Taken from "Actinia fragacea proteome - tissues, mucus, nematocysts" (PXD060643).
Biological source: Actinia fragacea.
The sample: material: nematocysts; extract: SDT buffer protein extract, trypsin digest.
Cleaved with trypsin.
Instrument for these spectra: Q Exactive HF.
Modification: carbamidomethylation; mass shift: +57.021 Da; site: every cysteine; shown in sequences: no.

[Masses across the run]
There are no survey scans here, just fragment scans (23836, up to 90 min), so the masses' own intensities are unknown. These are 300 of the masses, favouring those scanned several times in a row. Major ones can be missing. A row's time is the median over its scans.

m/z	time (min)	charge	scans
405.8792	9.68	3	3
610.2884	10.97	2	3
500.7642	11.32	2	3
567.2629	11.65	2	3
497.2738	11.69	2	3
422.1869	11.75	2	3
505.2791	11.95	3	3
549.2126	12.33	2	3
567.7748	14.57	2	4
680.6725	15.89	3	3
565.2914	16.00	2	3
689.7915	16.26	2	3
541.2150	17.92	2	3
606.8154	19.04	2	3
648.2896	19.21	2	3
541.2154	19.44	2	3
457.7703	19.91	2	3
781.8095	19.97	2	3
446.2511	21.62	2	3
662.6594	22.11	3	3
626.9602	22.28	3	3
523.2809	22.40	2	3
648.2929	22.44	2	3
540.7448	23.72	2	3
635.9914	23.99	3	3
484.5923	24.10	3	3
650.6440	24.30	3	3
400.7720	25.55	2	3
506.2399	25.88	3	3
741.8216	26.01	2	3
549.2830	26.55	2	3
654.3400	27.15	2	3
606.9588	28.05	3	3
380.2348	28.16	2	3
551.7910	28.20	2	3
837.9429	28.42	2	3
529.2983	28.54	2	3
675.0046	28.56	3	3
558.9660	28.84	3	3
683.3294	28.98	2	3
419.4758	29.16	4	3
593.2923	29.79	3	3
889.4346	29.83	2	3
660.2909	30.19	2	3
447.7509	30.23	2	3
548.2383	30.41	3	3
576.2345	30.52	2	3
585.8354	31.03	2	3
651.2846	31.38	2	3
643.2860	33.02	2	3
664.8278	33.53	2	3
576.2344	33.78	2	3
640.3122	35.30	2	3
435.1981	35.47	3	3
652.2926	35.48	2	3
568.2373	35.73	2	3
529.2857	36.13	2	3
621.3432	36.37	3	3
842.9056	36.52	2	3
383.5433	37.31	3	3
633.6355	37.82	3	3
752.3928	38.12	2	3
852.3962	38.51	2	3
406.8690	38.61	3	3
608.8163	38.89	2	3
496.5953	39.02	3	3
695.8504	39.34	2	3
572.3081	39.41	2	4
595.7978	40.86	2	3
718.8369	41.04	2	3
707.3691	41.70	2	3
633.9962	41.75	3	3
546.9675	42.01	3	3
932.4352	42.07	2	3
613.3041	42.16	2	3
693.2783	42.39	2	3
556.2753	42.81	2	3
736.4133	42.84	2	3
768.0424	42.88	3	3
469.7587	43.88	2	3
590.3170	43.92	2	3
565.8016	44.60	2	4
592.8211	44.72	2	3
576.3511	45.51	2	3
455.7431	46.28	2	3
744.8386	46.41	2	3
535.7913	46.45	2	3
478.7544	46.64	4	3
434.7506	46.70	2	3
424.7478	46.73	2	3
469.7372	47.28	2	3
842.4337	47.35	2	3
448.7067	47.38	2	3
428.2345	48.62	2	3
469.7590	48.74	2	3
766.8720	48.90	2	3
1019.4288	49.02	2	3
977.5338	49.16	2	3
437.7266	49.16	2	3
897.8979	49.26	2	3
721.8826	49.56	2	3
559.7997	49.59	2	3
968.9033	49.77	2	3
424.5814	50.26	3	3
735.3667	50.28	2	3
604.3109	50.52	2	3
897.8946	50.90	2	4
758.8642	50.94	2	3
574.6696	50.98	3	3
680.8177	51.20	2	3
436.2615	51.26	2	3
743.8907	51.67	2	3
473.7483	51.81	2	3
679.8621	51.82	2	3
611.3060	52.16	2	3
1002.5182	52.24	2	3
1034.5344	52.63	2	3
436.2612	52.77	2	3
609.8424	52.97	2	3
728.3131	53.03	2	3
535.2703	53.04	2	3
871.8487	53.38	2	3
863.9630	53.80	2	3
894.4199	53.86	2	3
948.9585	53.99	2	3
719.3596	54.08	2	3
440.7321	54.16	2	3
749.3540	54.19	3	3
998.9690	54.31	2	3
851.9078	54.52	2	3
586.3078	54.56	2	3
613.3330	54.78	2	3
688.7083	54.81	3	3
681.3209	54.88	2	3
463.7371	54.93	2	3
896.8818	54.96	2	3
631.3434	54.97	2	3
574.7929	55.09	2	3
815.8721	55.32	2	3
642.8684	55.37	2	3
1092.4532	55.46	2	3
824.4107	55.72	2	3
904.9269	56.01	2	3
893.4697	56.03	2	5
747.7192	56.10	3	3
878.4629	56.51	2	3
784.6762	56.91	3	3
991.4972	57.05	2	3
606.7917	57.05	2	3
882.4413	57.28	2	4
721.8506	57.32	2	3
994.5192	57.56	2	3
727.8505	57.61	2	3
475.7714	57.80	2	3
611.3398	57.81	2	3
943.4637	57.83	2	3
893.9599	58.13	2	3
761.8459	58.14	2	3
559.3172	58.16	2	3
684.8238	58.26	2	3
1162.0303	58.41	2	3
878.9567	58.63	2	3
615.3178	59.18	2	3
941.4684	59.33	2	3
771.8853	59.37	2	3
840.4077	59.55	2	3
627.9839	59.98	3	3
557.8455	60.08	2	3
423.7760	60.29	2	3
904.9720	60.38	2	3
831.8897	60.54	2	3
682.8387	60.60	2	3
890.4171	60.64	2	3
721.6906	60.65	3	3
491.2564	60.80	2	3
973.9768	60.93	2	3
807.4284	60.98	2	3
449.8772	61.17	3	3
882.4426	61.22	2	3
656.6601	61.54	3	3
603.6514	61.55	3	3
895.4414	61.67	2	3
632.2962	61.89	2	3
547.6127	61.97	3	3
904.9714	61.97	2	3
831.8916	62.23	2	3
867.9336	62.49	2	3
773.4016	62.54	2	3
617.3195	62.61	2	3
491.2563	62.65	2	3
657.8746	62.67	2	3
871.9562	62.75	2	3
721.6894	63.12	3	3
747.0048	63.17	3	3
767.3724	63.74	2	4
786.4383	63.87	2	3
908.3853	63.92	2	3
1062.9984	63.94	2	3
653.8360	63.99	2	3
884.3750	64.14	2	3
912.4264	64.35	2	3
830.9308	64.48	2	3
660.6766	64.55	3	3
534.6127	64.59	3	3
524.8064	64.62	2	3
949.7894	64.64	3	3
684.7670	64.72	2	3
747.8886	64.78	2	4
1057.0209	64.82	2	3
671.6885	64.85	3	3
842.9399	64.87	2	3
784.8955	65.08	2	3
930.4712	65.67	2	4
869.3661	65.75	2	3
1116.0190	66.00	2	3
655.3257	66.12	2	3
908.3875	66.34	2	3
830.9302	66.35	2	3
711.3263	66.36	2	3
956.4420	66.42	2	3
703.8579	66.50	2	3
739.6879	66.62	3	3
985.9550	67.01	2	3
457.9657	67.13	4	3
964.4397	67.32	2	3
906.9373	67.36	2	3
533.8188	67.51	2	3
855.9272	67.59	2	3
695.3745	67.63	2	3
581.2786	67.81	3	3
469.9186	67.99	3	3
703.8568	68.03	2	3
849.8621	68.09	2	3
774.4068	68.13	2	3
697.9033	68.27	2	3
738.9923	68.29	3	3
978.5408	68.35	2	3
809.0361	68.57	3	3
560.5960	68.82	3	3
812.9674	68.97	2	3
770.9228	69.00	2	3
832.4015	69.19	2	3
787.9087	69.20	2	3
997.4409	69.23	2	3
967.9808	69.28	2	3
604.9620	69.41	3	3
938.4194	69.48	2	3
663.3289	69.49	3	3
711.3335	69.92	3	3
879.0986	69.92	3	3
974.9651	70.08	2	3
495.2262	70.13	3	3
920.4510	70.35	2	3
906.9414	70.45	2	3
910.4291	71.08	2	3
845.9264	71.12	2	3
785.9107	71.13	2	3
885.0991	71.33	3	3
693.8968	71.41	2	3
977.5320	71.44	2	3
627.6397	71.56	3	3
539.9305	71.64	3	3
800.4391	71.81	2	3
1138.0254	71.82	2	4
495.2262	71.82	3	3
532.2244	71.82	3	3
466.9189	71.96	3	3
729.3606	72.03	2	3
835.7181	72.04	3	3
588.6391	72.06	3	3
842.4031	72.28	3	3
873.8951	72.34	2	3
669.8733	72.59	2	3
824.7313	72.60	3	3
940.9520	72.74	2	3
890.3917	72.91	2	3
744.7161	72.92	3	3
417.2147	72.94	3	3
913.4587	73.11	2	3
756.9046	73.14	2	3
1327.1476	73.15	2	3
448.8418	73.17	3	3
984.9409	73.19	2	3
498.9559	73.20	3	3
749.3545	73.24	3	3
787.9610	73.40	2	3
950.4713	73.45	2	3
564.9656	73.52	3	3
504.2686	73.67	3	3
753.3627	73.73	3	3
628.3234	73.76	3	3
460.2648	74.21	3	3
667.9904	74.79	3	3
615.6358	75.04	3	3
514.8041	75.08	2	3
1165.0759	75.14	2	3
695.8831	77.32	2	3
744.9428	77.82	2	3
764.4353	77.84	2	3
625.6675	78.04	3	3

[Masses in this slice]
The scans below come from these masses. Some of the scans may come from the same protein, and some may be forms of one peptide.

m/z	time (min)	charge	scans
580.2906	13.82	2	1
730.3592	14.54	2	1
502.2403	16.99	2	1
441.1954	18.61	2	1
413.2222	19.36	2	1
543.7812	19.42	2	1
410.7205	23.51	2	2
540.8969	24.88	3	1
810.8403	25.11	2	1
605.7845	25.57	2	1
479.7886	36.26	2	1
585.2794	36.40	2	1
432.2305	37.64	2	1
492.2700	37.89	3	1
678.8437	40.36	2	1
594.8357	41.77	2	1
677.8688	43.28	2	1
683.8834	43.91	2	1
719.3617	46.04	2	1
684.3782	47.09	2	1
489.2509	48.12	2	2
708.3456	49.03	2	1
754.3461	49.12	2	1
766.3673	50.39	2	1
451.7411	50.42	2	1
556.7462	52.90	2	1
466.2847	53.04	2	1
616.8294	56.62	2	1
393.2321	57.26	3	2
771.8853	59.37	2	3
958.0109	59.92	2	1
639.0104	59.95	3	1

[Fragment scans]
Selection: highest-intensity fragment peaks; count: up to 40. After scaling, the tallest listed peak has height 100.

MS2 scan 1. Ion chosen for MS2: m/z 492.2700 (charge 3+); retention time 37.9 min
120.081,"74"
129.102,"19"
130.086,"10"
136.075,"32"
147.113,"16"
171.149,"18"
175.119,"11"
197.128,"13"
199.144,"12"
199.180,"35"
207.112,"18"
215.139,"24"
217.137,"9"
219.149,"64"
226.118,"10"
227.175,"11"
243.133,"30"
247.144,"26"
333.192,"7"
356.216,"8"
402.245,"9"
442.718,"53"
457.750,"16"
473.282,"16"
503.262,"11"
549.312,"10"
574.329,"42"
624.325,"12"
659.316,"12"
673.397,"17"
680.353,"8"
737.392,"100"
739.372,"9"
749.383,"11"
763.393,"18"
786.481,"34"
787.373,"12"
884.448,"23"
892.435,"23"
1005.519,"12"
Ions assigned: none made
Candidates, best first: unassigned

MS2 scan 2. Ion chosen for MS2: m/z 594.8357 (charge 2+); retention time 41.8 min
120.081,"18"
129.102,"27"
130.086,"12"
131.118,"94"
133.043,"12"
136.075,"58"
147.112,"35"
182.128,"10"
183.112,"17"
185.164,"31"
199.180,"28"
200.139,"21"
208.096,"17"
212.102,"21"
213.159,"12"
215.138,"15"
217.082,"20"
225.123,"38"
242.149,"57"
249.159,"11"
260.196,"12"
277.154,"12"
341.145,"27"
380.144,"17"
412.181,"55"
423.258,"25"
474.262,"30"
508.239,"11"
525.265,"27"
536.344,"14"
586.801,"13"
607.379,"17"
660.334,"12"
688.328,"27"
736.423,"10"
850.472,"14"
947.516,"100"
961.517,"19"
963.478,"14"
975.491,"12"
Ions assigned: 147.112 y1 +K; 260.196 y2 +L; 423.258 y3 +Y; 536.344 y4 +I; 607.379 y5 +A; 736.423 y6 +E; 850.472 y7 +N; 947.516 y8 +P; 474.262 y8++; 242.149 b2 +LQ; 129.102 y1-H2O; 130.086 y1-NH3; 225.123 b2-NH3; 212.102 int PN; 249.159 int IY-CO; 277.154 int IY; 341.145 int PNE; 412.181 int PNEA; 525.265 int PNEAI; 688.328 int PNEAIY; 136.075 imm. Y
Candidates, best first: {"LQPNEAIYLK": "confident, 99%"}
Source protein: Glucose-6-phosphate 1-dehydrogenase (LOC116289479, A0A6P8HAY2, Actinia tenebrosa)

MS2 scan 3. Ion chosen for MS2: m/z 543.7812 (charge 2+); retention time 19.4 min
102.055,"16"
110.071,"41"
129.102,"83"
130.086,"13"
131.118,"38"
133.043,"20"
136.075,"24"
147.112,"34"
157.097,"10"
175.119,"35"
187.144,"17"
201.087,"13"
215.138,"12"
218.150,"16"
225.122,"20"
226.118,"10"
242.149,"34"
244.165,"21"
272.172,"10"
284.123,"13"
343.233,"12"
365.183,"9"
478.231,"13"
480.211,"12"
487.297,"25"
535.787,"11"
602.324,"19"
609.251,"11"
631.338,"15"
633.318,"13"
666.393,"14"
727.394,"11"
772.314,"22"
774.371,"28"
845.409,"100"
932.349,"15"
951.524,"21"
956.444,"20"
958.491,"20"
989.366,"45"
Ions assigned: 175.119 y1 +R; 487.297 y5; 602.324 y6 +D; 774.371 y8 +GD; 845.409 y9 +A; 242.149 b2 +LQ; 956.444 y10-NH3; 478.231 y10-H2O++; 225.122 b2-NH3
Candidates, best first: {"LQAGDDAAAVR": "confident, 99%"}
Source protein: Transient receptor potential cation channel subfamily M member-like 2 isoform X1 (LOC116299155, A0A6P8I6Q7, Actinia tenebrosa)

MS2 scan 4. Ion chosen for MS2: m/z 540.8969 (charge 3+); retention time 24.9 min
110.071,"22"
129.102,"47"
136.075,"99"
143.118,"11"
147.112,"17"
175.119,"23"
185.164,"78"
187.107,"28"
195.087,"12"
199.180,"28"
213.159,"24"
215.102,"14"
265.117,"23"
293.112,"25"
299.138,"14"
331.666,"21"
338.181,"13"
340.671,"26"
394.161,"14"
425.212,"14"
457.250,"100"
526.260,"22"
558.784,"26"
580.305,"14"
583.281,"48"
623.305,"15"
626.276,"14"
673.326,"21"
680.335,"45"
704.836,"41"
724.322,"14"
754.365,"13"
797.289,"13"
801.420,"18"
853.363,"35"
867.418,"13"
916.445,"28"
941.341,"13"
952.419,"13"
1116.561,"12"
Ions assigned: 175.119 y1 +R; 338.181 y2 +Y; 425.212 y3 +S; 526.260 y4 +T; 583.281 y5 +G; 680.335 y6 +P; 340.671 y6++; 941.341 b8; 331.666 y6-H2O++; 299.138 a2; 110.071 imm. H; 136.075 imm. Y
Candidates, best first: {"YYGHSMSDPGTSYR": "probable, 90%"}
Source protein: Pyruvate dehydrogenase E1 component subunit alpha (LOC116294308, A0A6P8HRK4, Actinia tenebrosa)
Probable second peptide in the scan: IVYETVDKTDPNAR, 3+, precursor 540.95. Ions: 213.159 b2; 457.250 y4; 673.326 y6; 801.420 y7; 916.445 y8; 1116.561 y10

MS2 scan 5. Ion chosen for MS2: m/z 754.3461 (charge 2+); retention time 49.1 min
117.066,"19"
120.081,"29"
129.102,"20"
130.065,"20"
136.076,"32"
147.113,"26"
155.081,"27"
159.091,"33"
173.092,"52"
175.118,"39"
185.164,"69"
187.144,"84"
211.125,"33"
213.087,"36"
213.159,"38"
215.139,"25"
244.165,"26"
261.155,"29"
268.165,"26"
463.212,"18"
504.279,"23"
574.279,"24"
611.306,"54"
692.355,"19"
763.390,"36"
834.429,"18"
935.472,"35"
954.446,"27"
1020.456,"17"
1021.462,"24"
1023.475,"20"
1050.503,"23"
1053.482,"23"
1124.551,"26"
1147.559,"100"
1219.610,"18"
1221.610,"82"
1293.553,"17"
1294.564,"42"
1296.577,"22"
Ions assigned: 175.118 y1 +R; 692.355 y5; 763.390 y6 +A; 834.429 y7 +A; 935.472 y8 +T; 1050.503 y9 +D; 1147.559 y10 +P; 574.279 y10++
Candidates, best first: {"ESGSPDTAAMCLIR": "confident, 99%"}
Source protein: Gamma-soluble NSF attachment protein (LOC116298758, A0A6P8IBZ8, Actinia tenebrosa)

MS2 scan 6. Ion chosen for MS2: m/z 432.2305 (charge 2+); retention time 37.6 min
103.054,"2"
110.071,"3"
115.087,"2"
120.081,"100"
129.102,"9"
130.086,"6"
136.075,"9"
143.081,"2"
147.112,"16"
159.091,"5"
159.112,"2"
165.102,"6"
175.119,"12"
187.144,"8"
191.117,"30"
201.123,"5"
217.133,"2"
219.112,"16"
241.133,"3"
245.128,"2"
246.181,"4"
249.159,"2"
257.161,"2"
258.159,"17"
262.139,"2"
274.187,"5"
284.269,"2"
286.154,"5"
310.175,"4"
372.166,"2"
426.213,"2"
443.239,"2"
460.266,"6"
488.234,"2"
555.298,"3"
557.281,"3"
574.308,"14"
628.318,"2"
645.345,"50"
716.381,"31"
Ions assigned: 175.119 y1 +R; 274.187 y2 +V; 460.266 y3 +W; 574.308 y4 +N; 645.345 y5 +A; 716.381 y6 +A; 219.112 b2 +FA; 257.161 y2-NH3; 443.239 y3-NH3; 557.281 y4-NH3; 628.318 y5-NH3; 191.117 a2; 115.087 int AA-CO; 143.081 int AA; 258.159 int WV-CO; 286.154 int WV; 372.166 int ANW; 120.081 imm. F; 159.091 imm. W
Candidates, best first: {"FAANWVR": "confident, 99%"}
Source protein: Pyruvate dehydrogenase E1 component subunit alpha (LOC116294308, A0A6P8HRK4, Actinia tenebrosa)

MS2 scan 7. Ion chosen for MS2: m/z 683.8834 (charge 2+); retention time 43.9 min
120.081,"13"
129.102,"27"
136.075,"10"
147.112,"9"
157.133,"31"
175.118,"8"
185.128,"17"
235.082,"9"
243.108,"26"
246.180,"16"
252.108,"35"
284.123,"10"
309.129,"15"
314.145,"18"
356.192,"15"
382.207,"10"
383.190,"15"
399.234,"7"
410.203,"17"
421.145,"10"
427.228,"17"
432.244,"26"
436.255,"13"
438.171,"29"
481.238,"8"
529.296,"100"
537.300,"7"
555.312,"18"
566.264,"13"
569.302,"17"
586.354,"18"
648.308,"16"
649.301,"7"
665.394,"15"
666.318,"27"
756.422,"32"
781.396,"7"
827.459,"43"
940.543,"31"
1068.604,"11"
Ions assigned: 147.112 y1 +K; 246.180 y2 +V; 432.244 y4 +GE; 529.296 y5 +P; 756.422 y8 +AGV; 827.459 y9 +A; 940.543 y10 +L; 1068.604 y12 +GA; 185.128 b2 +AI; 356.192 b4 +NG; 427.228 b5 +A; 129.102 y1-H2O; 410.203 b5-NH3; 157.133 a2; 399.234 a5; 243.108 int NGA; 284.123 int PGE; 383.190 int VPGE
Candidates, best first: {"AINGALAAGVPGEVK": "probable, 90%"}
Source protein: Glutathione hydrolase 1 proenzyme-like (LOC116304789, A0A6P8ITA0, Actinia tenebrosa)

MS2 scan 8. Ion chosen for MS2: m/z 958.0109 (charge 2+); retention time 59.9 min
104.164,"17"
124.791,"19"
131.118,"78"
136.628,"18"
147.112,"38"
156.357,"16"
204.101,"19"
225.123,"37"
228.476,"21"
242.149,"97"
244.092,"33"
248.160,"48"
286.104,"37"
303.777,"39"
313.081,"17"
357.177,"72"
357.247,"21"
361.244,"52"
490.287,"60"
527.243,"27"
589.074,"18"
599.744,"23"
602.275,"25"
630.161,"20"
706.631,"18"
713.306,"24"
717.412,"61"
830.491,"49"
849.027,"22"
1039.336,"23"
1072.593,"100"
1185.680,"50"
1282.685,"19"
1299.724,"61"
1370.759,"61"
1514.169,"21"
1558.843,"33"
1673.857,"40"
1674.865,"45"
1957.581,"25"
Ions assigned: 147.112 y1 +K; 248.160 y2 +T; 361.244 y3 +L; 490.287 y4 +E; 717.412 y6 +NL; 830.491 y7 +L; 1072.593 y9 +NQ; 1185.680 y10 +L; 1299.724 y11 +N; 1370.759 y12 +A; 1558.843 y14 +ST; 1673.857 y15 +D; 242.149 b2 +LQ; 357.177 b3 +D; 1282.685 y11-NH3; 225.123 b2-NH3; 527.243 b5-H2O; 713.306 b7-NH3; 244.092 int QD; 1674.865 y15 iso1
Candidates, best first: {"LQDSTANLNQLNLELTK": "confident, 99%"}
Source protein: Uncharacterized protein LOC116300603 (LOC116300603, A0A6P8ICM1, Actinia tenebrosa)

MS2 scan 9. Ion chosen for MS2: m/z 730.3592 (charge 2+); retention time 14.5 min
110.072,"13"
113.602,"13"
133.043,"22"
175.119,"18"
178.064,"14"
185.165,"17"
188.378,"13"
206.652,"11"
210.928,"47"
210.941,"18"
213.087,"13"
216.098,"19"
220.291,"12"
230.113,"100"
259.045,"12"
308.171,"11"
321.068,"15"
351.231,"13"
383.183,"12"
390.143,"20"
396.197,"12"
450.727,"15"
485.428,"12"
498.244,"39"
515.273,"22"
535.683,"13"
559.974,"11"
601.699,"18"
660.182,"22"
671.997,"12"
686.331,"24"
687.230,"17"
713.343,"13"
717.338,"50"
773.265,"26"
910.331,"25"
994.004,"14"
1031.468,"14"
Ions assigned: none made
Candidates, best first: no confident match

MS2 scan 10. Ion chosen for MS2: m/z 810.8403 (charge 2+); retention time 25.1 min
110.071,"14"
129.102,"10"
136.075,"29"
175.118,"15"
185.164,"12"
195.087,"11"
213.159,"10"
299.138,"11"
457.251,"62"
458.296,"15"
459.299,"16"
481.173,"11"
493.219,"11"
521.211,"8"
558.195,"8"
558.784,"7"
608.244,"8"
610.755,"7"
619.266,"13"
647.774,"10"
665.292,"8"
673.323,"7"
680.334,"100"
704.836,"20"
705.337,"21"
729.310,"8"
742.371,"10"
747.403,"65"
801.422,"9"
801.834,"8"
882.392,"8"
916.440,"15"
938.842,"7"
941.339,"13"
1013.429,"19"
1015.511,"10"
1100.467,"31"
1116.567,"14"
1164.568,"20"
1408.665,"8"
The same neutral mass as scan 4, in a different charge state and at about the same time. Shared peaks include that scan's b8, y1 and y6.
Ions assigned: 175.118 y1 +R; 680.334 y6; 882.392 y8 +SD; 1013.429 y9 +M; 1100.467 y10 +S; 619.266 y11++ +H; 647.774 y12++ +G; 729.310 y13++ +Y; 521.211 b4; 608.244 b5 +S; 941.339 b8 +MSD; 610.755 y11-NH3++; 299.138 a2; 493.219 a4; 801.834 precursor-H2O++; 195.087 int GH; 110.071 imm. H; 136.075 imm. Y
Candidates, best first: {"YYGHSMSDPGTSYR": "confident, 99%"}
Source protein: Pyruvate dehydrogenase E1 component subunit alpha (LOC116294308, A0A6P8HRK4, Actinia tenebrosa)
Probable second peptide in the scan: IVYETVDKTDPNAR, 2+, precursor 810.91. Ions: 213.159 b2; 457.251 y4; 673.323 y6; 801.422 y7; 916.440 y8; 1015.511 y9; 1116.567 y10; 1164.568 b10; 1408.665 y12

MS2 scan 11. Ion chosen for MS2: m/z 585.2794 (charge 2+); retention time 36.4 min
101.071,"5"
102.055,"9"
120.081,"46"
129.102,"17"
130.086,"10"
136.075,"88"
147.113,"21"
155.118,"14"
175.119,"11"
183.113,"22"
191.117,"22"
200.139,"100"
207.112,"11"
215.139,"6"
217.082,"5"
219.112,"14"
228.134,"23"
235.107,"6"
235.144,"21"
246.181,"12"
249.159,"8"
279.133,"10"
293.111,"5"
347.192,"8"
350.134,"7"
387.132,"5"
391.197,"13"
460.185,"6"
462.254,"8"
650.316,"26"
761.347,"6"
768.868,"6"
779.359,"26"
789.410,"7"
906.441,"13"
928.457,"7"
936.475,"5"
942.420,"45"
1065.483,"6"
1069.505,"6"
Ions assigned: 147.113 y1 +K; 246.181 y2 +V; 462.254 y4 +SE; 650.316 y6 +GM; 779.359 y7 +E; 942.420 y8 +Y; 228.134 b2 +NL; 391.197 b3 +Y; 129.102 y1-H2O; 130.086 y1-NH3; 761.347 y7-H2O; 200.139 a2; 217.082 int SE; 293.111 int YE; 350.134 int YEG; 102.055 imm. E; 136.075 imm. Y
Candidates, best first: {"NLYEGMSEVK": "confident, 99%"}
Source protein: Uncharacterized protein LOC116300603 (LOC116300603, A0A6P8ICM1, Actinia tenebrosa)

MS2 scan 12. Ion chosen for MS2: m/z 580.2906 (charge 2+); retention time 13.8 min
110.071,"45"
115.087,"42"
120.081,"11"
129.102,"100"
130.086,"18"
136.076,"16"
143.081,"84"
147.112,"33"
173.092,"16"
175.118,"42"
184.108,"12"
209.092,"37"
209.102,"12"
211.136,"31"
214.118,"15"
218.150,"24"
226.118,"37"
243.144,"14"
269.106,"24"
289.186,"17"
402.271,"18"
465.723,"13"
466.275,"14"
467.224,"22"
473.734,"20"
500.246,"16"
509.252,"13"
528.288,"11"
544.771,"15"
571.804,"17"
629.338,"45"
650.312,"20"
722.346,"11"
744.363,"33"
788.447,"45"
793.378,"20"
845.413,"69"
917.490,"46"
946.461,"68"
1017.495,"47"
Ions assigned: 175.118 y1 +R; 466.275 y3 +YK; 629.338 y4 +Y; 744.363 y5 +D; 845.413 y6 +T; 946.461 y7 +T; 473.734 y7++; 1017.495 y8 +A; 509.252 y8++; 544.771 y9++ +A; 143.081 b2 +AA; 214.118 b3 +A; 500.246 y8-H2O++; 115.087 a2; 173.092 int AT; 136.076 imm. Y
Candidates, best first: {"AAATTDYYKR": "confident, 99%"}
Source protein: Pyruvate dehydrogenase E1 component subunit alpha (LOC116294308, A0A6P8HRK4, Actinia tenebrosa)
Probable second peptide in the scan: NKETGEVLAAK, 2+, precursor 580.32. Ions: 147.112 y1; 218.150 y2; 243.144 b2; 289.186 y3; 402.271 y4; 788.447 y8; 917.490 y9

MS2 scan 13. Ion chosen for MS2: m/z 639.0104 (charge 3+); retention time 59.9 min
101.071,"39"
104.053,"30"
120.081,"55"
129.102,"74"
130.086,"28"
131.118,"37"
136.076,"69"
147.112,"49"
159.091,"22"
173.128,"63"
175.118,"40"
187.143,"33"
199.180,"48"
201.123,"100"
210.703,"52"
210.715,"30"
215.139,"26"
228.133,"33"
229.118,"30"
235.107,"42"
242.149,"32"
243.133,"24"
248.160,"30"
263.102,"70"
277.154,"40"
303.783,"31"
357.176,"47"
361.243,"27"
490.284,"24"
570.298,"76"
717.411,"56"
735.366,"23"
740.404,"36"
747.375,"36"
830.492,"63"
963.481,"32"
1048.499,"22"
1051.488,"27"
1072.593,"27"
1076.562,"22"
The same neutral mass as scan 8, in a different charge state and at about the same time. The peaks in common include that scan's b3, y1, y2, y3, y4, y6, y7 and y9.
Ions assigned: 147.112 y1 +K; 248.160 y2 +T; 361.243 y3 +L; 490.284 y4 +E; 717.411 y6 +NL; 830.492 y7 +L; 1072.593 y9 +NQ; 242.149 b2 +LQ; 357.176 b3 +D; 129.102 y1-H2O; 130.086 y1-NH3; 101.071 imm. Q
Candidates, best first: {"LQDSTANLNQLNLELTK": "confident, 99%"}
Source protein: Uncharacterized protein LOC116300603 (LOC116300603, A0A6P8ICM1, Actinia tenebrosa)

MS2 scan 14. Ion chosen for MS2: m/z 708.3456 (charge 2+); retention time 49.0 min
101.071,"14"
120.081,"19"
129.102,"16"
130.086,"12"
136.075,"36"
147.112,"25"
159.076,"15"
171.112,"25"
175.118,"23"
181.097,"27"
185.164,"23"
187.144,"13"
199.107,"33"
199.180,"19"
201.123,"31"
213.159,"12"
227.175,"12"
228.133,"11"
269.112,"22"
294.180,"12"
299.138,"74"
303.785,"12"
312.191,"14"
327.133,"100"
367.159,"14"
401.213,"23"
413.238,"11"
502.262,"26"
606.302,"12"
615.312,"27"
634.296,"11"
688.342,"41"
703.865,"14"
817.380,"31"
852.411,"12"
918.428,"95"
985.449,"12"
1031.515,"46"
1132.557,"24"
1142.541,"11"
Ions assigned: 175.118 y1 +R; 401.213 y3 +PE; 502.262 y4 +T; 688.342 y5 +W; 817.380 y6 +E; 918.428 y7 +T; 1031.515 y8 +L; 1132.557 y9 +T; 615.312 y10++ +P; 606.302 y10-H2O++; 367.159 b4-H2O; 159.076 a2; 294.180 int PTL-H2O; 312.191 int PTL; 413.238 int PTLT
Candidates, best first: {"ADPTLTEWTPER": "confident, 99%"}
Source protein: Transient receptor potential cation channel subfamily M member-like 2 isoform X1 (LOC116299155, A0A6P8I6Q7, Actinia tenebrosa)

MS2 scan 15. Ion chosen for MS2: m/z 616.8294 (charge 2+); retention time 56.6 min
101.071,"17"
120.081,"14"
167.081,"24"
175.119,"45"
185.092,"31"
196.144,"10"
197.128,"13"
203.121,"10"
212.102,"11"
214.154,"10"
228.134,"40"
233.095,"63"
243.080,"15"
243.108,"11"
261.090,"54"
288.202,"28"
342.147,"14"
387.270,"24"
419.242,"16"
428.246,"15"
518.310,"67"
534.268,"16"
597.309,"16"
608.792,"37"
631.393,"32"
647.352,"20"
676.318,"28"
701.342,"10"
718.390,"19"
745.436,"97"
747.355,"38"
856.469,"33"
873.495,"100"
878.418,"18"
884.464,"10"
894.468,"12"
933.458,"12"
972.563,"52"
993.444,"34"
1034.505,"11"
Ions assigned: 175.119 y1 +R; 288.202 y2 +L; 387.270 y3 +V; 518.310 y4 +M; 631.393 y5 +I; 745.436 y6 +N; 873.495 y7 +Q; 972.563 y8 +V; 261.090 b2 +EM; 856.469 y7-NH3; 243.080 b2-H2O; 342.147 b3-H2O; 233.095 a2; 228.134 int VQ; 243.108 int QN; 101.071 imm. Q
Candidates, best first: {"EMVQNIMVLR": "confident, 99%"}
Source protein: Glucose-6-phosphate 1-dehydrogenase (LOC116289479, A0A6P8HAY2, Actinia tenebrosa)
Probable second peptide in the scan: QLDCALDLMR, 2+, precursor 617.80. Ions: 419.242 y3; 534.268 y4; 647.352 y5; 718.390 y6; 878.418 y7; 993.444 y8

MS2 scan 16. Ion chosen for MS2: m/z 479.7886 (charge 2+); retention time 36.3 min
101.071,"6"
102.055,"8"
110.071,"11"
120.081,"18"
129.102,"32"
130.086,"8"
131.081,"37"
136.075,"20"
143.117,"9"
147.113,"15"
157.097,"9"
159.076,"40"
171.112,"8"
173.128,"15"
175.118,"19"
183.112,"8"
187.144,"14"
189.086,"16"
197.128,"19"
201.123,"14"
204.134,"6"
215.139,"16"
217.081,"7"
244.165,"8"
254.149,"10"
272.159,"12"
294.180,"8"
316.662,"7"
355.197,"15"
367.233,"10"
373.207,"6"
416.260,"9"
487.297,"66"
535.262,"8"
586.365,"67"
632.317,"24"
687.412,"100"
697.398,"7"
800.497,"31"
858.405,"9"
Ions assigned: 175.118 y1 +R; 416.260 y3 +QL; 487.297 y4 +A; 586.365 y5 +V; 687.412 y6 +T; 800.497 y7 +L; 159.076 b2 +SA; 272.159 b3 +L; 373.207 b4 +T; 254.149 b3-H2O; 355.197 b4-H2O; 131.081 a2; 244.165 a3; 143.117 int VA-CO; 171.112 int VA; 173.128 int TV-CO; 183.112 int TV-H2O; 187.144 int LT-CO; 197.128 int LT-H2O; 201.123 int TV; 215.139 int LT; 101.071 imm. Q
Candidates, best first: {"SALTVAQLR": "confident, 99%"}
Source protein: Glucose-6-phosphate 1-dehydrogenase (LOC116289479, A0A6P8HAY2, Actinia tenebrosa)

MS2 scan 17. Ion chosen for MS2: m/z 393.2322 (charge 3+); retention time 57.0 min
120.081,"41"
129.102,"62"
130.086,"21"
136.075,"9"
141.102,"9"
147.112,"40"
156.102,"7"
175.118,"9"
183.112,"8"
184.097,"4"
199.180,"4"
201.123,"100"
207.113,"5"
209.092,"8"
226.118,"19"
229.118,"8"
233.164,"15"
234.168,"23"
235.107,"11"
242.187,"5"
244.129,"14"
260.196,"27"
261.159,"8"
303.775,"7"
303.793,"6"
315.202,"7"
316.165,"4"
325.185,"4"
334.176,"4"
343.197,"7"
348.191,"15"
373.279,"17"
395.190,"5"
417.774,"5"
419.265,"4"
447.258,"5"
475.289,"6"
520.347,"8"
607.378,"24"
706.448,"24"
Ions assigned: none made
Candidates, best first: unidentified

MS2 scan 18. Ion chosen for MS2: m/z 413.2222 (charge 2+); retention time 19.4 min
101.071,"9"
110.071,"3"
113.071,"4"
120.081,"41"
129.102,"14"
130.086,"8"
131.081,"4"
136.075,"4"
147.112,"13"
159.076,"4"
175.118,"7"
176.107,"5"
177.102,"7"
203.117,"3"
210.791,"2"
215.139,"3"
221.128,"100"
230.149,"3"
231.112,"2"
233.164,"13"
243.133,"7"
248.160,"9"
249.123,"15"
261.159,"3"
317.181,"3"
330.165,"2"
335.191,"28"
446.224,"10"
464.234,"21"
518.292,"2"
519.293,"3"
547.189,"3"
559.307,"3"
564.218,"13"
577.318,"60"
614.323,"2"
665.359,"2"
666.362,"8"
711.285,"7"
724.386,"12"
Ions assigned: 147.112 y1 +K; 248.160 y2 +T; 335.191 y3 +S; 464.234 y4 +E; 577.318 y5 +I; 724.386 y6 +F; 249.123 b2 +TF; 129.102 y1-H2O; 130.086 y1-NH3; 230.149 y2-H2O; 317.181 y3-H2O; 446.224 y4-H2O; 559.307 y5-H2O; 231.112 b2-H2O; 221.128 a2; 215.139 int IE-CO; 233.164 int FI-CO; 243.133 int IE; 261.159 int FI; 330.165 int IES; 120.081 imm. F
Candidates, best first: {"TFIESTK": "confident, 99%"}
Source protein: Ubiquitin carboxyl-terminal hydrolase (LOC116287341, A0A6P8H347, Actinia tenebrosa)

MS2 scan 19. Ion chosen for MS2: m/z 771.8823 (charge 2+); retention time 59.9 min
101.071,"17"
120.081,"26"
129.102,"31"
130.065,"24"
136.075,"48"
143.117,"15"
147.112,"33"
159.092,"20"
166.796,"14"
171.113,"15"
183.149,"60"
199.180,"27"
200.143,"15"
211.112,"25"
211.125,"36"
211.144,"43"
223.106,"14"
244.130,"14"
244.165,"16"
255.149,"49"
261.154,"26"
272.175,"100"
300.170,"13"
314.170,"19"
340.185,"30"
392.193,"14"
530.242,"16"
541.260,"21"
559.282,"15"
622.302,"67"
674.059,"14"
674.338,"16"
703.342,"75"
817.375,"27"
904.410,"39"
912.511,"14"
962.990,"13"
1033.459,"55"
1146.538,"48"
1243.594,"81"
Ions assigned: 147.112 y1 +K; 261.154 y2 +N; 392.193 y3 +M; 703.342 y6 +PDV; 904.410 y8 +SN; 1033.459 y9 +E; 1146.538 y10 +L; 1243.594 y11 +P; 622.302 y11++; 300.170 b2 +WL; 129.102 y1-H2O; 244.130 y2-NH3; 272.175 a2; 183.149 int LP-CO; 211.144 int LP; 340.185 int PLE; 541.260 int PLESN; 159.092 imm. W
Candidates, best first: {"WLPLESNPDVMNK": "confident, 99%"}
Source protein: Ubiquitin carboxyl-terminal hydrolase (LOC116287341, A0A6P8H347, Actinia tenebrosa)

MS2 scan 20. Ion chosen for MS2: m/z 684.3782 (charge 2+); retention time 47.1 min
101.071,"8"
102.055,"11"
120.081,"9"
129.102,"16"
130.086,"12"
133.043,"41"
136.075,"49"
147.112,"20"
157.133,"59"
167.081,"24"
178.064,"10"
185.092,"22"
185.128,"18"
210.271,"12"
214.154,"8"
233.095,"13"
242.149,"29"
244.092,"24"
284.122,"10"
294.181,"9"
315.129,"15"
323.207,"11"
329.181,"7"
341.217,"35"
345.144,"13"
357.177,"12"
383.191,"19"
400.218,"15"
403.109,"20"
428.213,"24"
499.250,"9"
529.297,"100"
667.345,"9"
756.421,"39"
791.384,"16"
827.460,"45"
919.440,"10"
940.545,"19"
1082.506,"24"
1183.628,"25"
Compared with scan 7, the neutral mass is about 0.99 Da heavier. Recurring here: scan 7's b2, y1, y5, y8, y9 and y10. Shifted by that mass: scan 7's b4 to 357.177, b5 to 428.213.
Ions assigned: 147.112 y1 +K; 529.297 y5; 756.421 y8 +AGV; 827.460 y9 +A; 940.545 y10 +L; 1183.628 y13 +N[+0.9840]GA; 185.128 b2 +AI; 357.177 b4 +N[+0.9840]G; 428.213 b5 +A; 129.102 y1-H2O; 130.086 y1-NH3; 157.133 a2; 329.181 a4; 400.218 a5; 242.149 int GAL; 244.092 int N[+0.9840]GA; 284.122 int PGE; 383.191 int VPGE; 102.055 imm. E
Candidates, best first: {"AIN[+0.9840]GALAAGVPGEVK": "confident, 98%"}
Source protein: Glutathione hydrolase 1 proenzyme-like (LOC116304789, A0A6P8ITA0, Actinia tenebrosa)

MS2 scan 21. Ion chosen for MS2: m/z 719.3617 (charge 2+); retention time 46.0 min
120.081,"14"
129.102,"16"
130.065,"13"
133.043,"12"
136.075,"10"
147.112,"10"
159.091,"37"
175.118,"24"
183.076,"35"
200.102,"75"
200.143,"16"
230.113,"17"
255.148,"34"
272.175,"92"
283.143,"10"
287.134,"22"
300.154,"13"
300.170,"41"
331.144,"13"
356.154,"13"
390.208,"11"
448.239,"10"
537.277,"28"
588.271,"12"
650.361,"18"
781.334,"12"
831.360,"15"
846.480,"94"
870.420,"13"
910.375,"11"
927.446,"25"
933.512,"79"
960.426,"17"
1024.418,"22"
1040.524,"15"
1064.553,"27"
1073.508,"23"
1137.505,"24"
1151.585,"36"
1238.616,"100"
Ions assigned: 175.118 y1 +R; 390.208 y3 +TN; 537.277 y4 +F; 650.361 y5 +I; 846.480 y7 +PV; 933.512 y8 +S; 1064.553 y9 +M; 1151.585 y10 +S; 1238.616 y11 +S; 200.102 b2 +AQ; 287.134 b3 +S; 183.076 b2-NH3; 356.154 b4-H2O; 120.081 imm. F
Candidates, best first: {"AQSSMSPVIFTNR": "confident, 99%"}
Source protein: Glutathione hydrolase 1 proenzyme-like (LOC116304789, A0A6P8ITA0, Actinia tenebrosa)

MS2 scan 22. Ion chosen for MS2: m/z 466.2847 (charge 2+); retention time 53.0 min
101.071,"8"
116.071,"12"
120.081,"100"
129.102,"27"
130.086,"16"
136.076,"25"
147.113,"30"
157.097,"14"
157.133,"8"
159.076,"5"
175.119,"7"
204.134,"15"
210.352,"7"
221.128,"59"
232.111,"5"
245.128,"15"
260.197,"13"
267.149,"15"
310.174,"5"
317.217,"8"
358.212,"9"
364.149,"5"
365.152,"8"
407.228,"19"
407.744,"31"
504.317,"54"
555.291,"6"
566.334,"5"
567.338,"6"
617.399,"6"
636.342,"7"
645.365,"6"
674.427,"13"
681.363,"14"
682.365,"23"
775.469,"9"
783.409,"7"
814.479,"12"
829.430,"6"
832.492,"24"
Ions assigned: 147.113 y1 +K; 260.197 y2 +I; 504.317 y4 +PF; 617.399 y5 +L; 674.427 y6 +G; 775.469 y7 +T; 832.492 y8 +G; 157.097 b2 +VG; 130.086 y1-NH3; 814.479 y8-H2O; 407.744 y8-H2O++; 129.102 a2; 159.076 int GT; 245.128 int PF; 358.212 int LPF; 120.081 imm. F
Candidates, best first: {"VGTGLPFIK": "confident, 99%"}
Source protein: Protein-S-isoprenylcysteine O-methyltransferase (LOC116308219, A0A6P8JD67, Actinia tenebrosa)

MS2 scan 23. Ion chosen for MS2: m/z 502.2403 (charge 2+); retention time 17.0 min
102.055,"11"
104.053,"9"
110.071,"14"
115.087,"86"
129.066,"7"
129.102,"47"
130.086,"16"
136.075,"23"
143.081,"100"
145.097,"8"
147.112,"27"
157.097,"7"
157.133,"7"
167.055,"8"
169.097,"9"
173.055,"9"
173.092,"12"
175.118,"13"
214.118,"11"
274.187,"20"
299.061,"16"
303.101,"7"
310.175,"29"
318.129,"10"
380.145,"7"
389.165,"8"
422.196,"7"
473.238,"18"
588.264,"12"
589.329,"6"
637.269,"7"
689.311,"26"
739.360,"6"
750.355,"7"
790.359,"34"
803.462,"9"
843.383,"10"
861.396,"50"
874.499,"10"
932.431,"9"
Compared with scan 12, the neutral mass is about 156.10 Da lighter. The peaks in common include that scan's b2 and b3. Moved by the same mass: scan 12's y3 to 310.175 (y2 here), y4 to 473.238 (y3 here), y5 to 588.264 (y4 here), y6 to 689.311 (y5 here), y7 to 790.359 (y6 here).
Ions assigned: 147.112 y1 +K; 310.175 y2 +Y; 473.238 y3 +Y; 588.264 y4 +D; 689.311 y5 +T; 790.359 y6 +T; 861.396 y7 +A; 932.431 y8 +A; 143.081 b2 +AA; 214.118 b3 +A; 129.102 y1-H2O; 130.086 y1-NH3; 843.383 y7-H2O; 422.196 y7-H2O++; 115.087 a2; 145.097 int AT-CO; 173.092 int AT; 318.129 int TTD; 380.145 int TDY; 389.165 int ATTD; 136.075 imm. Y
Candidates, best first: {"AAATTDYYK": "confident, 99%"}
Source protein: Pyruvate dehydrogenase E1 component subunit alpha (LOC116294308, A0A6P8HRK4, Actinia tenebrosa)

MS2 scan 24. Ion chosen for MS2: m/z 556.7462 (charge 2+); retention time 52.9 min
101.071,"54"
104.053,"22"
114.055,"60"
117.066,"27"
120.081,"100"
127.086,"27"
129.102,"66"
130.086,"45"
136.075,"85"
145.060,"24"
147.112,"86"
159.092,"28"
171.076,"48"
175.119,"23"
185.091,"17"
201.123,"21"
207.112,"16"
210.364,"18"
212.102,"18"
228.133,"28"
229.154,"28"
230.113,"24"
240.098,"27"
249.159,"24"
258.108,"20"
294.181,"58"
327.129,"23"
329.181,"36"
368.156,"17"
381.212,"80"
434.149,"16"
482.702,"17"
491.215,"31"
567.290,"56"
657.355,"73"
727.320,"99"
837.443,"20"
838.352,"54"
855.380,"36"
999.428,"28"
Ions assigned: 147.112 y1 +K; 294.181 y2 +F; 381.212 y3 +S; 567.290 y4 +W; 727.320 y5 +C; 855.380 y6 +Q; 999.428 y8 +GS; 114.055 b1 +[+42.0106]-A; 171.076 b2 +G; 258.108 b3 +S; 129.102 y1-H2O; 130.086 y1-NH3; 838.352 y6-NH3; 491.215 y8-H2O++; 240.098 b3-H2O; 368.156 b4-H2O; 230.113 a3; 117.066 int GS-CO; 145.060 int GS; 434.149 int CWS; 101.071 imm. Q; 120.081 imm. F; 159.092 imm. W
Candidates, best first: {"[+42.0106]-AGSQCWSFK": "confident, 99%"}
Source protein: Glucose-6-phosphate 1-dehydrogenase (LOC116289479, A0A6P8HAY2, Actinia tenebrosa)

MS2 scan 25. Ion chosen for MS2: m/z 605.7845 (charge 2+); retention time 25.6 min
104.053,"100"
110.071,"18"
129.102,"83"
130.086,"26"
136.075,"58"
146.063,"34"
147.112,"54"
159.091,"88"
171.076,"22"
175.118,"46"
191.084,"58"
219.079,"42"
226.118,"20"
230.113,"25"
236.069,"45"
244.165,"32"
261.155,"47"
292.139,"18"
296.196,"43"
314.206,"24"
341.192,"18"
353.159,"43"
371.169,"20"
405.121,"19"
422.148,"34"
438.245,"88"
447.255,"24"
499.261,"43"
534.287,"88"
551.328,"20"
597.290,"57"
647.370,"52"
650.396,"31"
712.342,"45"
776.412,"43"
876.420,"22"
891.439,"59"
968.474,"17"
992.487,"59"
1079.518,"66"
Ions assigned: 147.112 y1 +K; 261.155 y2 +N; 447.255 y4 +SV; 534.287 y5 +S; 647.370 y6 +I; 776.412 y7 +E; 891.439 y8 +D; 992.487 y9 +T; 1079.518 y10 +S; 219.079 b2 +MS; 129.102 y1-H2O; 130.086 y1-NH3; 191.084 a2; 104.053 imm. M
Candidates, best first: {"MSTDEISSVNK": "confident, 99%"}
Source protein: Malignant T-cell-amplified sequence 1-like (LOC116305776, A0A6P8IW77, Actinia tenebrosa)

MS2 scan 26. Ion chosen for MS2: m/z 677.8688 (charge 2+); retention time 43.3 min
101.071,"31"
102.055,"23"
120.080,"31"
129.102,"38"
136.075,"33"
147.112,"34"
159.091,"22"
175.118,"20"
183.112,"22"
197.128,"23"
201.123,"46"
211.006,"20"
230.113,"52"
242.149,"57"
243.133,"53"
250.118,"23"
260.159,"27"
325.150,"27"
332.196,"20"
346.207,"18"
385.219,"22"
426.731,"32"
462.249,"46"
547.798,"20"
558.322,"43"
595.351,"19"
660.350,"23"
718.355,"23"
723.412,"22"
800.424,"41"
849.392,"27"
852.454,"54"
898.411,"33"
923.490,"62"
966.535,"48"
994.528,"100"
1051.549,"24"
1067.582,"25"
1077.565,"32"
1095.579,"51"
Ions assigned: 260.159 y2 +QI; 385.219 b3 +LDR; 595.351 b5 +PI; 723.412 b6 +Q; 852.454 b7 +E; 426.731 b7++; 923.490 b8 +A; 462.249 b8++; 994.528 b9 +A; 1095.579 b10 +T; 242.149 y2-H2O; 243.133 y2-NH3; 1077.565 b10-H2O; 201.123 a2; 966.535 a9; 1067.582 a10; 230.113 int TQ; 101.071 imm. Q; 102.055 imm. E
Candidates, best first: {"LDRPIQEAATQI": "confident, 99%"}
Source protein: Uncharacterized protein LOC116300603 (LOC116300603, A0A6P8ICM1, Actinia tenebrosa)

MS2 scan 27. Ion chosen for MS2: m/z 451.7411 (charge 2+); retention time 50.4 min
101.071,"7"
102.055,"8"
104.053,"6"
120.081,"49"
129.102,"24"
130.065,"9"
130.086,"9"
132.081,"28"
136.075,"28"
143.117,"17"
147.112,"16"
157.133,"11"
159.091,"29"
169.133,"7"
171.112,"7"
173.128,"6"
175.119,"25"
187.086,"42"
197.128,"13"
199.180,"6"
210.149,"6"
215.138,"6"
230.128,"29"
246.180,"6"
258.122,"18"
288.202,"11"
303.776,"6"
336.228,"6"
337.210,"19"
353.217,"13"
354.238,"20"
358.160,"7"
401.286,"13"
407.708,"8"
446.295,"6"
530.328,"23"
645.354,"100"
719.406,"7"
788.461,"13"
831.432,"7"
Ions assigned: 175.119 y1 +R; 288.202 y2 +L; 401.286 y3 +I; 530.328 y4 +E; 645.354 y5 +D; 831.432 y6 +W; 258.122 b2 +AW; 407.708 y6-NH3++; 230.128 a2; 358.160 int DEI; 102.055 imm. E; 159.091 imm. W
Candidates, best first: {"AWDEILR": "confident, 99%"}
Source protein: Holocytochrome c-type synthase (LOC116294849, A0A6P8HT30, Actinia tenebrosa)

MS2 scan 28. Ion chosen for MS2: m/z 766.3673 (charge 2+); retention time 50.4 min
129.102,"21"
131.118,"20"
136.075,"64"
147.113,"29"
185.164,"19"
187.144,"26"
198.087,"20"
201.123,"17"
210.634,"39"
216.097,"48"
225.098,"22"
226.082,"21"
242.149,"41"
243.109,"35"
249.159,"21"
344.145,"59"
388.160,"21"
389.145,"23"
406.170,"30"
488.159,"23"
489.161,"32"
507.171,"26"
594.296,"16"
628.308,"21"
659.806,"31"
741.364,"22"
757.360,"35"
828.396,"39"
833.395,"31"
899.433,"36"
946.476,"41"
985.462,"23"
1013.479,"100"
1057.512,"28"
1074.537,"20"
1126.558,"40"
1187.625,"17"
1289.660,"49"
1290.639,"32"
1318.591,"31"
Ions assigned: 594.296 y5; 741.364 y6 +F; 828.396 y7 +S; 899.433 y8 +A; 1013.479 y9 +N; 1126.558 y10 +I; 243.109 b2 +QN; 406.170 b3 +Y; 225.098 b2-H2O; 226.082 b2-NH3; 388.160 b3-H2O; 389.145 b3-NH3; 757.360 precursor-H2O++; 136.075 imm. Y
Candidates, best first: {"QNYINASFANAYR": "confident, 99%"}
Source protein: Receptor-type tyrosine-protein phosphatase epsilon-like (LOC116292611, A0A6P8HLJ3, Actinia tenebrosa)

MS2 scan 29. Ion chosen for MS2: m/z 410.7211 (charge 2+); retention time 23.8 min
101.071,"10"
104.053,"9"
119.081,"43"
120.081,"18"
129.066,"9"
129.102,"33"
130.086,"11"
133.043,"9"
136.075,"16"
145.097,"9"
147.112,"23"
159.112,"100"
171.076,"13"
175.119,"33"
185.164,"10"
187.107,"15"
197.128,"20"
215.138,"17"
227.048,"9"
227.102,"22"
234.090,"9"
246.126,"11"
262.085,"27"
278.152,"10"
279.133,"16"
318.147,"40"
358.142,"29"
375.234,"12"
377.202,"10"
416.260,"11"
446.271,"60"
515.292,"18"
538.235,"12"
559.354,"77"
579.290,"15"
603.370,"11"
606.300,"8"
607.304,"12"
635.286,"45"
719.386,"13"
Ions assigned: 147.112 y1 +K; 446.271 y4 +KNG; 559.354 y5 +L; 719.386 y6 +C; 262.085 b2 +TC; 129.102 y1-H2O; 130.086 y1-NH3; 187.107 y2-NH3; 234.090 a2; 133.043 imm. C(cam)
Candidates, best first: {"TCLKNGK": "probable, 95%"}
Source protein: Gamma-aminobutyric acid type B receptor subunit 2 (LOC116291528, A0A6P8HFJ9, Actinia tenebrosa)

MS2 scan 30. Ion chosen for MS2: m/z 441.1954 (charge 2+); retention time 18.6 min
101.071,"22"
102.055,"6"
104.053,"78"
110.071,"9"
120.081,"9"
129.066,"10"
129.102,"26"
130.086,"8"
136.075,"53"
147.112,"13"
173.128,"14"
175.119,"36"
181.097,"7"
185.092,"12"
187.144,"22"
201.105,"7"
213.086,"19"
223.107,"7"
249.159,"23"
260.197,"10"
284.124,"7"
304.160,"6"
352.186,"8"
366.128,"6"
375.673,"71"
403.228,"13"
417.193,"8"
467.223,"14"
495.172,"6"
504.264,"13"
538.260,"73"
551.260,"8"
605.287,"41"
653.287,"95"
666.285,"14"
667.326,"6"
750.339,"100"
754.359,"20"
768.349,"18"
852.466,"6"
Ions assigned: 175.119 y1 +R; 304.160 y2 +E; 467.223 y3 +Y; 538.260 y4 +A; 653.287 y5 +D; 750.339 y6 +P; 375.673 y6++; 201.105 a2; 185.092 int PD-CO; 213.086 int PD; 284.124 int PDA; 102.055 imm. E; 104.053 imm. M; 136.075 imm. Y
Candidates, best first: {"MPDAYER": "confident, 99%"}
Source protein: Glucose-6-phosphate 1-dehydrogenase (LOC116289479, A0A6P8HAY2, Actinia tenebrosa)

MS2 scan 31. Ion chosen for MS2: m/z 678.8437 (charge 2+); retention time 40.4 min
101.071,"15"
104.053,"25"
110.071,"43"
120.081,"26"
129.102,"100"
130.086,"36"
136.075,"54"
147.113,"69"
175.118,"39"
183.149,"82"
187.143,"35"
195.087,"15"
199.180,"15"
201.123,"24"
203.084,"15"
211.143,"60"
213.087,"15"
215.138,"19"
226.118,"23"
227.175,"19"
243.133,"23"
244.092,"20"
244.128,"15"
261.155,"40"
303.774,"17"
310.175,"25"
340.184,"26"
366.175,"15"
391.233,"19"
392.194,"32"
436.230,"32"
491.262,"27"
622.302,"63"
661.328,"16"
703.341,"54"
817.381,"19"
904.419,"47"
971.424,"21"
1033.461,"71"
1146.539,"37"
Compared with scan 19, the neutral mass is about 186.08 Da lighter. The peaks in common include scan 19's y1, y2, y3, y6, y8, y9, y10 and y11++.
Ions assigned: 147.113 y1 +K; 261.155 y2 +N; 392.194 y3 +M; 491.262 y4 +V; 703.341 y6 +PD; 817.381 y7 +N; 904.419 y8 +S; 1033.461 y9 +E; 1146.539 y10 +L; 622.302 y11++ +P; 211.143 b2 +LP; 129.102 y1-H2O; 130.086 y1-NH3; 244.128 y2-NH3; 183.149 a2; 213.087 int PD; 215.138 int LE-CO; 243.133 int LE; 340.184 int PLE; 104.053 imm. M
Candidates, best first: {"LPLESNPDVMNK": "confident, 99%"}
Source protein: Ubiquitin carboxyl-terminal hydrolase (LOC116287341, A0A6P8H347, Actinia tenebrosa)

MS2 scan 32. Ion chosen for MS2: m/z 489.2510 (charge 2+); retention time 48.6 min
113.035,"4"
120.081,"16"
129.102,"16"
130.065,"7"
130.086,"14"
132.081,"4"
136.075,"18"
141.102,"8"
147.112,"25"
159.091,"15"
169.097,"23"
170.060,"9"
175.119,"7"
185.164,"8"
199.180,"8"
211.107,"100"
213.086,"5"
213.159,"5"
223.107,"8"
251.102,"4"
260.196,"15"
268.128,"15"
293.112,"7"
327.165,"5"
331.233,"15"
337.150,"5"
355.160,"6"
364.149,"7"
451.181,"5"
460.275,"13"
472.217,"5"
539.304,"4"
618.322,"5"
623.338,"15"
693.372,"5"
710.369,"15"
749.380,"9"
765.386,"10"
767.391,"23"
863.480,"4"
Ions assigned: 147.112 y1 +K; 331.233 y3 +IA; 460.275 y4 +E; 129.102 y1-H2O; 130.086 y1-NH3; 251.102 b4-NH3++
Candidates, best first: {"KMEEEIAK": "likely, 65%", "APVSEM[+15.9949]SLK": "unlikely, 5%"}
Source protein: Centrosome and spindle pole-associated protein 1-like isoform X1 (LOC116288459, A0A6P8HEX6, Actinia tenebrosa), if the peptide is right

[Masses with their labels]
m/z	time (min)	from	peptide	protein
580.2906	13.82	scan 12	AAATTDYYKR	Pyruvate dehydrogenase E1 component subunit alpha (A0A6P8HRK4)
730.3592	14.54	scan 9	unknown	-
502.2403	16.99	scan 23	AAATTDYYK	Pyruvate dehydrogenase E1 component subunit alpha (A0A6P8HRK4)
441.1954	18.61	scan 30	MPDAYER	Glucose-6-phosphate 1-dehydrogenase (A0A6P8HAY2)
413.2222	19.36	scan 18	TFIESTK	Ubiquitin carboxyl-terminal hydrolase (A0A6P8H347)
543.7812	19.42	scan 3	LQAGDDAAAVR	Transient receptor potential cation channel subfamily M member-like 2 isoform X1 (A0A6P8I6Q7)
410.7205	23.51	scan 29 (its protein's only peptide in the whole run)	TCLKNGK	Gamma-aminobutyric acid type B receptor subunit 2 (A0A6P8HFJ9) (rests on one peptide)
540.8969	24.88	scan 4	YYGHSMSDPGTSYR	Pyruvate dehydrogenase E1 component subunit alpha (A0A6P8HRK4)
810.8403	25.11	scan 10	YYGHSMSDPGTSYR	Pyruvate dehydrogenase E1 component subunit alpha (A0A6P8HRK4)
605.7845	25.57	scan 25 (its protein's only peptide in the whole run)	MSTDEISSVNK	Malignant T-cell-amplified sequence 1-like (A0A6P8IW77) (rests on one peptide)
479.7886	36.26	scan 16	SALTVAQLR	Glucose-6-phosphate 1-dehydrogenase (A0A6P8HAY2)
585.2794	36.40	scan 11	NLYEGMSEVK	Uncharacterized protein LOC116300603 (A0A6P8ICM1)
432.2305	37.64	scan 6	FAANWVR	Pyruvate dehydrogenase E1 component subunit alpha (A0A6P8HRK4)
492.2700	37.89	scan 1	unknown	-
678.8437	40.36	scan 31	LPLESNPDVMNK	Ubiquitin carboxyl-terminal hydrolase (A0A6P8H347)
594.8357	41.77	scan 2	LQPNEAIYLK	Glucose-6-phosphate 1-dehydrogenase (A0A6P8HAY2)
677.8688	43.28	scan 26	LDRPIQEAATQI	Uncharacterized protein LOC116300603 (A0A6P8ICM1)
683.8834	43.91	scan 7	AINGALAAGVPGEVK	Glutathione hydrolase 1 proenzyme-like (A0A6P8ITA0)
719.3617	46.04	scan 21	AQSSMSPVIFTNR	Glutathione hydrolase 1 proenzyme-like (A0A6P8ITA0)
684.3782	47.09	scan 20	AIN[+0.9840]GALAAGVPGEVK	Glutathione hydrolase 1 proenzyme-like (A0A6P8ITA0)
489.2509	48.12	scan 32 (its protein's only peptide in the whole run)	KMEEEIAK (uncertain)	Centrosome and spindle pole-associated protein 1-like isoform X1 (A0A6P8HEX6), if the peptide is right (rests on one peptide)
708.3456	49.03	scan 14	ADPTLTEWTPER	Transient receptor potential cation channel subfamily M member-like 2 isoform X1 (A0A6P8I6Q7)
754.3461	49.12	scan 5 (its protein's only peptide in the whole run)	ESGSPDTAAMCLIR	Gamma-soluble NSF attachment protein (A0A6P8IBZ8) (rests on one peptide)
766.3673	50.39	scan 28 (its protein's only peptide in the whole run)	QNYINASFANAYR	Receptor-type tyrosine-protein phosphatase epsilon-like (A0A6P8HLJ3) (rests on one peptide)
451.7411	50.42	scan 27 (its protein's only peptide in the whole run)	AWDEILR	Holocytochrome c-type synthase (A0A6P8HT30) (rests on one peptide)
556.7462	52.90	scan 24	[+42.0106]-AGSQCWSFK	Glucose-6-phosphate 1-dehydrogenase (A0A6P8HAY2)
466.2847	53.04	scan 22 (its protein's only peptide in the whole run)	VGTGLPFIK	Protein-S-isoprenylcysteine O-methyltransferase (A0A6P8JD67) (rests on one peptide)
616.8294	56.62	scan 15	EMVQNIMVLR	Glucose-6-phosphate 1-dehydrogenase (A0A6P8HAY2)
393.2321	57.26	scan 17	unknown	-
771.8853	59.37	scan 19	WLPLESNPDVMNK	Ubiquitin carboxyl-terminal hydrolase (A0A6P8H347)
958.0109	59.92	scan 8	LQDSTANLNQLNLELTK	Uncharacterized protein LOC116300603 (A0A6P8ICM1)
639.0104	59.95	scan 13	LQDSTANLNQLNLELTK	Uncharacterized protein LOC116300603 (A0A6P8ICM1)

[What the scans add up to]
- Scans 2, 15, 16, 24 and 30: 5 peptides of Glucose-6-phosphate 1-dehydrogenase (LOC116289479, A0A6P8HAY2, Actinia tenebrosa). These scans cover residues 2-10, 90-98, 223-232, 411-420 and 450-456 of its 533 residues.
- Scans 3 and 14: 2 peptides of Transient receptor potential cation channel subfamily M member-like 2 isoform X1 (LOC116299155, A0A6P8I6Q7, Actinia tenebrosa). These scans cover residues 126-137 and 1572-1582 of its 1611 residues.
- Scans 4, 6, 10, 12 and 23: 4 peptides of Pyruvate dehydrogenase E1 component subunit alpha (LOC116294308, A0A6P8HRK4, Actinia tenebrosa). These scans cover residues 239-248, 271-277 and 292-305 of its 394 residues.
- Scans 7, 20 and 21: 2 peptides of Glutathione hydrolase 1 proenzyme-like (LOC116304789, A0A6P8ITA0, Actinia tenebrosa). These scans cover residues 140-154 and 463-475 of its 586 residues.
- Scans 8, 11, 13 and 26: 3 peptides of Uncharacterized protein LOC116300603 (LOC116300603, A0A6P8ICM1, Actinia tenebrosa). These scans cover residues 196-212, 251-260 and 282-293 of its 293 residues.
- Scans 18, 19 and 31: 3 peptides of Ubiquitin carboxyl-terminal hydrolase (LOC116287341, A0A6P8H347, Actinia tenebrosa). These scans cover residues 7-19 and 121-127 of its 230 residues.